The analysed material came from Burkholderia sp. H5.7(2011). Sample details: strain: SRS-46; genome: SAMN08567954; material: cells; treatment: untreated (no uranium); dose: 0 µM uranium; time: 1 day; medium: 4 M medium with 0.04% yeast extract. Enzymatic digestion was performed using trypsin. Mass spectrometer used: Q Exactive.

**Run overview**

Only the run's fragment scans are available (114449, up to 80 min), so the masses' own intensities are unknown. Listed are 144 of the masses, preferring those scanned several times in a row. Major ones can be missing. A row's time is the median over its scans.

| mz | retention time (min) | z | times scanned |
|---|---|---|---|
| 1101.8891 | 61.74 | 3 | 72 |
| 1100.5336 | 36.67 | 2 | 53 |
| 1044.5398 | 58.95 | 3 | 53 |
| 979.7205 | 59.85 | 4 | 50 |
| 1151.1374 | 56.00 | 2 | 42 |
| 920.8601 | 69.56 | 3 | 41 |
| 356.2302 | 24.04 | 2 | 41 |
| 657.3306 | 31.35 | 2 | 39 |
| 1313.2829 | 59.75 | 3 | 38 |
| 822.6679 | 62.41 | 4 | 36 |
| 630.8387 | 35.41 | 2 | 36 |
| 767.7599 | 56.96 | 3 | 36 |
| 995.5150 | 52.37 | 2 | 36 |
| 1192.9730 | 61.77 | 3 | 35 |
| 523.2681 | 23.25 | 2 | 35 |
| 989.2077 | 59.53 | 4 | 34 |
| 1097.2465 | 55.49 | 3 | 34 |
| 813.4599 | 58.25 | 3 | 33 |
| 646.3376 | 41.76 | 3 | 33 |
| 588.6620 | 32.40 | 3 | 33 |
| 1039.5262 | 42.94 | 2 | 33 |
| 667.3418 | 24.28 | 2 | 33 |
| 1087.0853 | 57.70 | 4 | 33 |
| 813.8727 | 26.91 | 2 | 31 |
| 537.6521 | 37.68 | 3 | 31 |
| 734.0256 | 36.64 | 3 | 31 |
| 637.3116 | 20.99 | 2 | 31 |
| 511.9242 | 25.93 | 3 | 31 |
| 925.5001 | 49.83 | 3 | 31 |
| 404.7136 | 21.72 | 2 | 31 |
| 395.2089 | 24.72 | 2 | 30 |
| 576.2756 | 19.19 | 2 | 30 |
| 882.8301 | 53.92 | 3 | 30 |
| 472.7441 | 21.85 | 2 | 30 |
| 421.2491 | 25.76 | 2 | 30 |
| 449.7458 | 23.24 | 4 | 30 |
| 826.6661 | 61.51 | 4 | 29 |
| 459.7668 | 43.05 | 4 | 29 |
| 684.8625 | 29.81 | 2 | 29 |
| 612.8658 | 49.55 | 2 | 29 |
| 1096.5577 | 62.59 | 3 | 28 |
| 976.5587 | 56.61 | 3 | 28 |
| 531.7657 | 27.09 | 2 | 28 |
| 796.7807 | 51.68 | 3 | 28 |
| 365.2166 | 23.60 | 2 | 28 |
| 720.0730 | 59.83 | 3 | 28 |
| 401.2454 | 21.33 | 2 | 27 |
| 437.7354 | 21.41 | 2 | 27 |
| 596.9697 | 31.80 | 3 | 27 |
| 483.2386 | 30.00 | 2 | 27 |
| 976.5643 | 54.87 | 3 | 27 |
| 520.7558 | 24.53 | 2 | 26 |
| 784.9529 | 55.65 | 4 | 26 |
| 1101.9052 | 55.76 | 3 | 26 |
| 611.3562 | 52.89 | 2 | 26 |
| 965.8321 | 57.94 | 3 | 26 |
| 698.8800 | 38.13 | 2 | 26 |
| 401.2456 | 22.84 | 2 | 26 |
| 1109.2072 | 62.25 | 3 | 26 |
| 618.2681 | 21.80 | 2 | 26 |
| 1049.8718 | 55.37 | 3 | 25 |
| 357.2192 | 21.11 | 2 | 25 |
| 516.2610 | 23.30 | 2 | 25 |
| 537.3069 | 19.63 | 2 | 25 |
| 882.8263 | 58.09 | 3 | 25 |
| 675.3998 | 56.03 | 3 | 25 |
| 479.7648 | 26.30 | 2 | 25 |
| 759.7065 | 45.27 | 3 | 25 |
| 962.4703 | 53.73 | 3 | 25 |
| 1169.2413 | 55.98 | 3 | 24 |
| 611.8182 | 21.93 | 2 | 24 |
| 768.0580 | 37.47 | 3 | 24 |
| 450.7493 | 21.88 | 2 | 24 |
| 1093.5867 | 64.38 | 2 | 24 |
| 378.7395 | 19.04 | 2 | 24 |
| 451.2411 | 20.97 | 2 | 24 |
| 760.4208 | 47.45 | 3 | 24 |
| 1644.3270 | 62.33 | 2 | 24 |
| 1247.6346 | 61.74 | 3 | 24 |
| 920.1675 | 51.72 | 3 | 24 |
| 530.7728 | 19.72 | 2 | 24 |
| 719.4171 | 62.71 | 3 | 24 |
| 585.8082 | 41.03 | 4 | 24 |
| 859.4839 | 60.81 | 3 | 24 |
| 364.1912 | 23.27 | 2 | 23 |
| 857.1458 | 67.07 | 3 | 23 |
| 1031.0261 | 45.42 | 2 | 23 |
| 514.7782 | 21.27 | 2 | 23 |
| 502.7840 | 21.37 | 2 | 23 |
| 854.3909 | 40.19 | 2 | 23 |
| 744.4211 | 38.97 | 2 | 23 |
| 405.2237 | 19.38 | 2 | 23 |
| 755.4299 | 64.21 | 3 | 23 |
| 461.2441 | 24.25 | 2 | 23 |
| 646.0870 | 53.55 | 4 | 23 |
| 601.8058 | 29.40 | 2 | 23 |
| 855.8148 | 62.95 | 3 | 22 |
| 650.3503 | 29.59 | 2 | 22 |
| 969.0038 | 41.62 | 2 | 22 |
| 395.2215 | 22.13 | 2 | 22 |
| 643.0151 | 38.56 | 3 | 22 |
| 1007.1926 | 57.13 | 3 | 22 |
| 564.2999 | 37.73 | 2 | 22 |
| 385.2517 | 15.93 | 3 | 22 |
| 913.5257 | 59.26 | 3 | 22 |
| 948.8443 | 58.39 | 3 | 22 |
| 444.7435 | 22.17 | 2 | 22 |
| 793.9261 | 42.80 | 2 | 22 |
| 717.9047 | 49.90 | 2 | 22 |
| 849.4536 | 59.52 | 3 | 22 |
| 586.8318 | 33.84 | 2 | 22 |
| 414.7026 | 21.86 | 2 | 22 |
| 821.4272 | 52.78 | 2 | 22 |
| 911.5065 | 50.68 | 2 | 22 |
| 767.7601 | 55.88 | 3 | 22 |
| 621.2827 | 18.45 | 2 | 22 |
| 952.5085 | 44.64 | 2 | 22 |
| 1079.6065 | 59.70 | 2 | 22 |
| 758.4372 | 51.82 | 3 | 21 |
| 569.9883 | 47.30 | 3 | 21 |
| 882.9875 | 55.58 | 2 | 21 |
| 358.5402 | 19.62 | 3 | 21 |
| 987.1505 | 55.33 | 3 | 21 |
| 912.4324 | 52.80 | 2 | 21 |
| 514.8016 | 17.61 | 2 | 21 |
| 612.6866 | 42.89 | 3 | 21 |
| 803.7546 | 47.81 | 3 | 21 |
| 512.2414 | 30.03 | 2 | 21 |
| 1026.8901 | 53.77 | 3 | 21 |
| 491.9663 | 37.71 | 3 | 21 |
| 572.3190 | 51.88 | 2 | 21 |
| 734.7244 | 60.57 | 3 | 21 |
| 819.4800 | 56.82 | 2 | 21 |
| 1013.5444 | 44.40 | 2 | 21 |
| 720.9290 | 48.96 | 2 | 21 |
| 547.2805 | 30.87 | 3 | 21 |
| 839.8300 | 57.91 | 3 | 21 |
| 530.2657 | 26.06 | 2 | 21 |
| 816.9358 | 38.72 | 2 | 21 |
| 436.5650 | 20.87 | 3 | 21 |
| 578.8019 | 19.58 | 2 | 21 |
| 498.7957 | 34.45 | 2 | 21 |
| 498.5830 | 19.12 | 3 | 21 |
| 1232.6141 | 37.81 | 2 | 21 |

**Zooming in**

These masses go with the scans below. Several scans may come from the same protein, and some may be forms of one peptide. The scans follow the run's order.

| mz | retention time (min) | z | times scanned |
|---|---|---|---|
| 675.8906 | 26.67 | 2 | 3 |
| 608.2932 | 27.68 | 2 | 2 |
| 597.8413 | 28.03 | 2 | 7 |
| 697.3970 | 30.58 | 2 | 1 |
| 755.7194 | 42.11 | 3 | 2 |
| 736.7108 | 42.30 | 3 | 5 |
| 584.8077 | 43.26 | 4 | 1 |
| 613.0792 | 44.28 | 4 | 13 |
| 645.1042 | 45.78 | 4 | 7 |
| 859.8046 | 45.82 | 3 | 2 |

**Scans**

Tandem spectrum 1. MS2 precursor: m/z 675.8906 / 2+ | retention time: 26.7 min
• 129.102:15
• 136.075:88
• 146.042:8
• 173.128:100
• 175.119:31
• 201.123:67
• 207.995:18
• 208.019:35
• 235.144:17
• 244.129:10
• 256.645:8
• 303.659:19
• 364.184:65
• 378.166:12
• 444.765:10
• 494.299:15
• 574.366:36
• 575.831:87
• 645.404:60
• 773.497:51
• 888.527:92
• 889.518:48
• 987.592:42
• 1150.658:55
Ranking:
#1 SIYVDKAASLKR 99%
Source protein: Large ribosomal subunit protein uL22 (rplV, A0A081V0Y1, Burkholderia cepacia)
Fragment assignments: 173.128 a2; 888.527 y8; 136.075 imm Y; 575.831 y10++; 201.123 b2; 364.184 b3; 645.404 y6; 1150.658 y10; 773.497 y7; 987.592 y9; 574.366 y5; 175.119 y1; 494.299 y9++; 378.166 int YVD; 444.765 y8++; 244.129 int DK

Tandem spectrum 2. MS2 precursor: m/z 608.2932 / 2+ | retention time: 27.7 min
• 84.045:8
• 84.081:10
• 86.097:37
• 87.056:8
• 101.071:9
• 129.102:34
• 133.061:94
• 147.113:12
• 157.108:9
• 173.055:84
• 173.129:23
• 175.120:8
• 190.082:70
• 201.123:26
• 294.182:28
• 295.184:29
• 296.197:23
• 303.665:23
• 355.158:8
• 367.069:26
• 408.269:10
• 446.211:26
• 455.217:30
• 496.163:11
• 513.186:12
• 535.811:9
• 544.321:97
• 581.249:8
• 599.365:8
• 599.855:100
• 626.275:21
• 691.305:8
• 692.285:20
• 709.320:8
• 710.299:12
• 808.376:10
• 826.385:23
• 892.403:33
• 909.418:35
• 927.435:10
Ranking:
#1 QSC[Carbamidomethyl]HITVTVGN 99%
Source protein: Large ribosomal subunit protein uL22 (rplV, A0A081V0Y1, Burkholderia cepacia)
Fragment assignments: 133.061 y1; 173.055 y2-NH3; 190.082 y2; 86.097 imm L/I; 909.418 b8-H2O; 455.217 b8-H2O++; 201.123 int TV; 826.385 b7; 173.129 int TV-CO; 626.275 b5; 710.299 b6-NH3; 513.186 b4; 496.163 b4-NH3; 808.376 b7-H2O; 927.435 b8; 101.071 a1; 87.056 imm N; 355.158 b6-H2O++; 84.045 imm Q-NH3

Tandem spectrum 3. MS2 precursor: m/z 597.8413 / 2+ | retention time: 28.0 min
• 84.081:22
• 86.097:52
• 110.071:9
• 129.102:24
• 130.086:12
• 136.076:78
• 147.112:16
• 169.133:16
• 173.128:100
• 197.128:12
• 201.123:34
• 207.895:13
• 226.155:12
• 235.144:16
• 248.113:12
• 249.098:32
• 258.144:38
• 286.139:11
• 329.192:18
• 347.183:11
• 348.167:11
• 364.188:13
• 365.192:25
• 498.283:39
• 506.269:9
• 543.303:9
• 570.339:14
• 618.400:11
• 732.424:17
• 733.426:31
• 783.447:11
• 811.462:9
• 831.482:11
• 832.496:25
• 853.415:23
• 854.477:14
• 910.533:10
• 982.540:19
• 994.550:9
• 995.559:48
Against scan 1, this peptide measures about 156.10 Da lighter. Recurring here: scan 1's b2 and b3. Moved by the same mass: scan 1's y8 to 732.424 (y7 here), y9 to 831.482 (y8 here), y10 to 994.550 (y9 here).
Ranking:
#1 SIYVDKAASLK 90%
Source protein: Large ribosomal subunit protein uL22 (rplV, A0A081V0Y1, Burkholderia cepacia)
Fragment assignments: 173.128 a2; 136.076 imm Y; 86.097 imm L/I; 201.123 b2; 129.102 y1-H2O; 84.081 imm K-NH3; 732.424 y7; 147.112 y1; 364.188 b3; 130.086 y1-NH3; 831.482 y8; 994.550 y9

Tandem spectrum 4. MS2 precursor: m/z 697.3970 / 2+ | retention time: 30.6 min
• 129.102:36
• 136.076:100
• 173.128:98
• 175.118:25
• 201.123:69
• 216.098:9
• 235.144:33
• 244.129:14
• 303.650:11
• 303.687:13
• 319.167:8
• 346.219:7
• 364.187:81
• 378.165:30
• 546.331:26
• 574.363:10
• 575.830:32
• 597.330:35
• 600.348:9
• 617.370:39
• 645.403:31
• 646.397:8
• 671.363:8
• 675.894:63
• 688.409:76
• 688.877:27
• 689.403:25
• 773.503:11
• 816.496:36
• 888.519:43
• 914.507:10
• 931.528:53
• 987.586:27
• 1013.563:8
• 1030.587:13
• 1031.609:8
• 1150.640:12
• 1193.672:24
Against scan 1, this peptide measures about 43.01 Da heavier. Shared peaks include scan 1's b2, b3 and y1. Moved by the same mass: scan 1's y5 to 617.370, y6 to 688.409, y7 to 816.496, y8 to 931.528, y9 to 1030.587.
Ranking:
#1 SIYVDKAASLK[Carbamyl]R 90%
Source protein: Large ribosomal subunit protein uL22 (rplV, A0A081V0Y1, Burkholderia cepacia)
Fragment assignments: 136.076 imm Y; 173.128 a2; 364.187 b3; 688.409 y6; 201.123 b2; 931.528 y8; 617.370 y5; 816.496 y7; 597.330 y10++; 378.165 int YVD; 688.877 parent-NH3++; 546.331 y4; 175.118 y1; 1193.672 y10; 244.129 int DK; 1030.587 y9; 914.507 y8-NH3; 600.348 y5-NH3; 1013.563 y9-NH3; 346.219 y2

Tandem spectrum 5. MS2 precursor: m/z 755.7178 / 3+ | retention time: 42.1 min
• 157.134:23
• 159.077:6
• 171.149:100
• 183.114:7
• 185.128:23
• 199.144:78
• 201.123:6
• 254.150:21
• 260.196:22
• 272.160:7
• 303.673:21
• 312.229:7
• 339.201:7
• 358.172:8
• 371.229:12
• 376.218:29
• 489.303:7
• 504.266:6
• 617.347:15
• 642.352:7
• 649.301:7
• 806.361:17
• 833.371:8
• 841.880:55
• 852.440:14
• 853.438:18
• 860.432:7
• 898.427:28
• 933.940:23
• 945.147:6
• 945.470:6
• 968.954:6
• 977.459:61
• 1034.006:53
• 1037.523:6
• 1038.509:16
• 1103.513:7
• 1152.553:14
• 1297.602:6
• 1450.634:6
Ranking:
#1 VVLSAIANAEH[Carbamidomethyl]NEGADIDELK 85%
#2 none of these 15%
Source protein: Large ribosomal subunit protein uL22 (rplV, A0A081V0Y1, Burkholderia cepacia)
Fragment assignments: 171.149 a2; 199.144 b2; 977.459 y18++; 841.880 y15++; 1034.006 y19++; 898.427 y16++; 933.940 y17++; 185.128 int AI; 157.134 int AI-CO; 260.196 y2; 254.150 int LSA-H2O; 806.361 y14++; 617.347 y5; 371.229 y3-H2O; 833.371 y15-NH3++; 358.172 y6-NH3++; 860.432 y8; 649.301 y11++; 183.114 int LS-H2O; 272.160 int LSA; 1103.513 y10; 312.229 b3; 504.266 y4; 968.954 y18-NH3++; 1297.602 y11; 201.123 int LS; 159.077 int SA

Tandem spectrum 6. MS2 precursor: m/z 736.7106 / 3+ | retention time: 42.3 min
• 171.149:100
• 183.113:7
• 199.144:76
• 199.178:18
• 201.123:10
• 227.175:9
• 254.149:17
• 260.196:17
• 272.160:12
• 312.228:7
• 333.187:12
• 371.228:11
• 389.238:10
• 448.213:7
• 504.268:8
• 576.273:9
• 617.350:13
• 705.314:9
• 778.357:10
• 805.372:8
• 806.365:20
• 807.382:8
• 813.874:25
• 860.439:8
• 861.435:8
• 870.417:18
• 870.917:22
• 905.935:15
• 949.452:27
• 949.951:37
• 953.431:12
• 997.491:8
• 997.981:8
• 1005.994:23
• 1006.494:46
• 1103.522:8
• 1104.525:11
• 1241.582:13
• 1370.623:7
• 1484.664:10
Relative to scan 5, the neutral mass is about 57.02 Da lighter. Recurring here: scan 5's b2, b3, y2, y4, y5, y8 and y10.
Ranking:
#1 VVLSAIANAEHNEGADIDELK 90%
Source protein: Large ribosomal subunit protein uL22 (rplV, A0A081V0Y1, Burkholderia cepacia)
Fragment assignments: 171.149 a2; 199.144 b2; 254.149 int LSA-H2O; 260.196 y2; 617.350 y5; 272.160 int LSA; 371.228 y3-H2O; 1104.525 y10 isotope; 389.238 y3; 1103.522 y10; 861.435 y8 isotope; 504.268 y4; 860.439 y8; 312.228 b3

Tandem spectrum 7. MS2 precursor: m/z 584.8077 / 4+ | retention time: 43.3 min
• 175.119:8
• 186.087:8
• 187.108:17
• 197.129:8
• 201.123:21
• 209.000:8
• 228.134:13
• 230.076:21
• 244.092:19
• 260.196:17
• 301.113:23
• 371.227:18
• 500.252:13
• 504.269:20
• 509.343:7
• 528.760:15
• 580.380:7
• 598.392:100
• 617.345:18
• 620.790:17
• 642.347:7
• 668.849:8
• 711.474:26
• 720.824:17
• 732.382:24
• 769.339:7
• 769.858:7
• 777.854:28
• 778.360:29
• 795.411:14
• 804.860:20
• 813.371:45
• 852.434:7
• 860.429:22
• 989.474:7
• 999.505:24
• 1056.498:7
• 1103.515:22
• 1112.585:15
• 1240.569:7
Relative to scan 5, the neutral mass is about 71.07 Da heavier. Recurring here: that scan's y2, y4, y5, y8 and y10.
Ranking:
#1 KVVLSAIANAEHNEGADIDELK 99%
Source protein: Large ribosomal subunit protein uL22 (rplV, A0A081V0Y1, Burkholderia cepacia)
Fragment assignments: 598.392 b6; 813.371 y15++; 778.360 y14++ isotope; 777.854 y14++; 711.474 b7; 732.382 y6; 301.113 int NEG; 860.429 y8; 1103.515 y10; 201.123 int LS; 804.860 y15-NH3++; 504.269 y4; 244.092 int NE; 371.227 y3-H2O; 617.345 y5; 720.824 y13++; 260.196 y2; 620.790 y11++; 186.087 int AN; 580.380 b6-H2O; 509.343 b5-H2O; 989.474 y9; 769.339 y14-NH3++; 1240.569 y11

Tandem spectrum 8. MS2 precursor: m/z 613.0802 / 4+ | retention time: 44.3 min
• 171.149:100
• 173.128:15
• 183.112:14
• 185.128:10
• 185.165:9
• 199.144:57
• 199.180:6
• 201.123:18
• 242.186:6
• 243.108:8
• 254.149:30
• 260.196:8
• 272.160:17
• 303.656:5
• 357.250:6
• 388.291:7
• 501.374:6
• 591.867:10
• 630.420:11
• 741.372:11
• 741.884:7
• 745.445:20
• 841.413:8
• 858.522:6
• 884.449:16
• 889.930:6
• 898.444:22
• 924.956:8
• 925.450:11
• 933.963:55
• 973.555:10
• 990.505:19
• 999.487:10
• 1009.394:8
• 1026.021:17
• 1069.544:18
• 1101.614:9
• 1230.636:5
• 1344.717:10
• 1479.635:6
Against scan 5, this peptide measures about 184.16 Da heavier. Shared peaks include that scan's b2 and y2. Shifted by that mass, divided by the ion's charge: that scan's y14++ to 898.444 (y16++ here), y15++ to 933.963 (y17++ here), y16++ to 990.505 (y18++ here), y17++ to 1026.021 (y19++ here), y18++ to 1069.544 (y20++ here).
Ranking:
#1 VVLSAIANAEHNEGADIDELKIK 99%
Source protein: Large ribosomal subunit protein uL22 (rplV, A0A081V0Y1, Burkholderia cepacia)
Fragment assignments: 171.149 a2; 199.144 b2; 933.963 y17++; 254.149 int LSA-H2O; 898.444 y16++; 745.445 y6; 990.505 y18++; 1069.544 y20++; 201.123 int LS; 272.160 int LSA; 1026.021 y19++; 173.128 int LS-CO; 183.112 int LS-H2O; 630.420 y5; 925.450 y17-NH3++; 973.555 y8; 185.128 int AI; 1101.614 y10; 924.956 y17-H2O++; 260.196 y2; 841.413 y15++; 388.291 y3; 501.374 y4; 858.522 y7; 242.186 y2-H2O; 889.930 y16-NH3++

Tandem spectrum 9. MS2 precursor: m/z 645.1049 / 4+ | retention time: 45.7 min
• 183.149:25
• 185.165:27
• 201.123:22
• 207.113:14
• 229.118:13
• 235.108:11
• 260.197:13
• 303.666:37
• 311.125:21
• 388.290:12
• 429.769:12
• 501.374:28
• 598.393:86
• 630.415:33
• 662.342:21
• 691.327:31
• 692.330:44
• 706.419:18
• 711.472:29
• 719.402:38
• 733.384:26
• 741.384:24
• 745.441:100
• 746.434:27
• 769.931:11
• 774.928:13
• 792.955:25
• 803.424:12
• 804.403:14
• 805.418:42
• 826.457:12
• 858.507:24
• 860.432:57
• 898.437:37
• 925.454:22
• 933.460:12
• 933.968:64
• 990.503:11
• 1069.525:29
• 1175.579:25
Relative to scan 8, this peptide measures about 128.10 Da heavier. Recurring here: scan 8's y3, y4, y5, y6, y16++, y17++, y18++ and y20++.
Ranking:
#1 KVVLSAIANAEHNEGADIDELKIK 90%
Source protein: Large ribosomal subunit protein uL22 (rplV, A0A081V0Y1, Burkholderia cepacia)
Fragment assignments: 745.441 y6; 598.393 b6; 933.968 y17++; 860.432 b17++; 898.437 y16++; 630.415 y5; 711.472 b7; 1069.525 y20++; 501.374 y4; 741.384 y13++; 925.454 y17-NH3++; 201.123 int LS; 260.197 y2; 229.118 int DI; 388.290 y3; 429.769 y7++; 990.503 y18++

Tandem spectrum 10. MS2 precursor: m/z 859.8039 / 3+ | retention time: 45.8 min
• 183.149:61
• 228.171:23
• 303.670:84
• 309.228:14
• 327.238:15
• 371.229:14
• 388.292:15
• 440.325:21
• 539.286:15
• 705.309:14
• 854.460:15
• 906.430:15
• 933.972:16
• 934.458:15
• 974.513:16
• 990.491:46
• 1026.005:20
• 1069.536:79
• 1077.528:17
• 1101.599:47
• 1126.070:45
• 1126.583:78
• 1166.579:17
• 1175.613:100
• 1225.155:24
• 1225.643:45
The same neutral mass as scan 9, in a different charge state and at about the same time. Recurring here: scan 9's y3, y17++, y18++ and y20++.
Ranking:
#1 KVVLSAIANAEHNEGADIDELKIK 90%
Source protein: Large ribosomal subunit protein uL22 (rplV, A0A081V0Y1, Burkholderia cepacia)
Fragment assignments: 1175.613 y22++; 1069.536 y20++; 1101.599 y10; 990.491 y18++; 1126.070 y21++; 1225.155 y23++; 228.171 b2; 440.325 b4; 1026.005 y19++; 933.972 y17++; 388.292 y3; 327.238 b3; 309.228 b3-H2O; 371.229 int ELK

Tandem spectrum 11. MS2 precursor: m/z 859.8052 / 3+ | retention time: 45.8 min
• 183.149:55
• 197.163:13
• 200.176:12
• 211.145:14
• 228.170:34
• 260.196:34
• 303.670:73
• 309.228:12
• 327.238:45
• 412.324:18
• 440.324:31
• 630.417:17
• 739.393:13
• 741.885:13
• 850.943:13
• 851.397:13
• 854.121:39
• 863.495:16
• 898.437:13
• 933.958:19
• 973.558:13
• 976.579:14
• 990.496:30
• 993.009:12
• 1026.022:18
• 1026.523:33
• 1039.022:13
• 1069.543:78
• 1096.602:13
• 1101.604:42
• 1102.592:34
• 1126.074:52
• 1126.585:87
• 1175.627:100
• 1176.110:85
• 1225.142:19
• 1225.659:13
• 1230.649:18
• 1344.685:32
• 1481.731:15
The same neutral mass as scan 9, at another charge and at about the same time. The peaks in common include scan 9's y2, y5, y16++, y17++, y18++ and y20++.
Ranking:
#1 KVVLSAIANAEHNEGADIDELKIK 99%
Source protein: Large ribosomal subunit protein uL22 (rplV, A0A081V0Y1, Burkholderia cepacia)
Fragment assignments: 1175.627 y22++; 1126.585 y21++ isotope; 1069.543 y20++; 1126.074 y21++; 327.238 b3; 1101.604 y10; 854.121 parent-NH3+++; 228.170 b2; 260.196 y2; 1026.523 y19++ isotope; 1344.685 y12; 440.324 b4; 990.496 y18++; 1225.142 y23++; 933.958 y17++; 1230.649 y11; 412.324 a4; 1026.022 y19++; 630.417 y5; 1481.731 y13; 211.145 b2-NH3; 898.437 y16++; 1039.022 b20++; 973.558 y8; 200.176 a2; 309.228 b3-H2O

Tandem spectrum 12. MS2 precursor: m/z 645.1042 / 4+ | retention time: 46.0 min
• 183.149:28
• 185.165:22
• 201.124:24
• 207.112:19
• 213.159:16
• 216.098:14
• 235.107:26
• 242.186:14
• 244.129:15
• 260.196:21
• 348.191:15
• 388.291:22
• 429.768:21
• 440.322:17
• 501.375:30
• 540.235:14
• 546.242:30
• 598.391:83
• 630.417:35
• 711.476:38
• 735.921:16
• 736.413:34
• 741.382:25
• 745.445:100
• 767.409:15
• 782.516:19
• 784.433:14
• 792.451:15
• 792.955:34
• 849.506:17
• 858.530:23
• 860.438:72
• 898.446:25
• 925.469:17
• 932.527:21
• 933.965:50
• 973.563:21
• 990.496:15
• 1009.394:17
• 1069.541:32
Same neutral mass as scan 10, at another charge and at about the same time. Recurring here: scan 10's b4, y3, y17++, y18++ and y20++.
Ranking:
#1 KVVLSAIANAEHNEGADIDELKIK 99%
Source protein: Large ribosomal subunit protein uL22 (rplV, A0A081V0Y1, Burkholderia cepacia)
Fragment assignments: 745.445 y6; 598.391 b6; 860.438 b17++; 933.965 y17++; 711.476 b7; 630.417 y5; 1069.541 y20++; 501.375 y4; 741.382 y13++; 898.446 y16++; 201.124 int LS; 858.530 y7; 185.165 int VL-CO; 388.291 y3; 260.196 y2; 973.563 y8; 429.768 y7++; 782.516 b8; 440.322 b4; 213.159 int VL; 767.409 b15++; 990.496 y18++; 242.186 y2-H2O

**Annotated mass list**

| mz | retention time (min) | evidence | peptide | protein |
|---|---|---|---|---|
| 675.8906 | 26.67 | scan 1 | SIYVDKAASLKR | rplV |
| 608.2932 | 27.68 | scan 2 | QSC[Carbamidomethyl]HITVTVGN | rplV |
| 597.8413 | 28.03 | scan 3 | SIYVDKAASLK | rplV |
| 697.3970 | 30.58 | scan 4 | SIYVDKAASLK[Carbamyl]R | rplV |
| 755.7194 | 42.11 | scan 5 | VVLSAIANAEH[Carbamidomethyl]NEGADIDELK | rplV |
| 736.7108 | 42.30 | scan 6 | VVLSAIANAEHNEGADIDELK | rplV |
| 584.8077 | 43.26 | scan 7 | KVVLSAIANAEHNEGADIDELK | rplV |
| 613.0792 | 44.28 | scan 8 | VVLSAIANAEHNEGADIDELKIK | rplV |
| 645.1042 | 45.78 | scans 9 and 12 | KVVLSAIANAEHNEGADIDELKIK | rplV |
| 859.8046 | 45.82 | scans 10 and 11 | KVVLSAIANAEHNEGADIDELKIK | rplV |

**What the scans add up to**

- Scans 1, 2, 3, 4, 5, 6, 7, 8, 9, 10, 11 and 12: 7 peptides of Large ribosomal subunit protein uL22 (rplV, A0A081V0Y1, Burkholderia cepacia). These scans cover residues 49-84 and 99-109 of its 109 residues.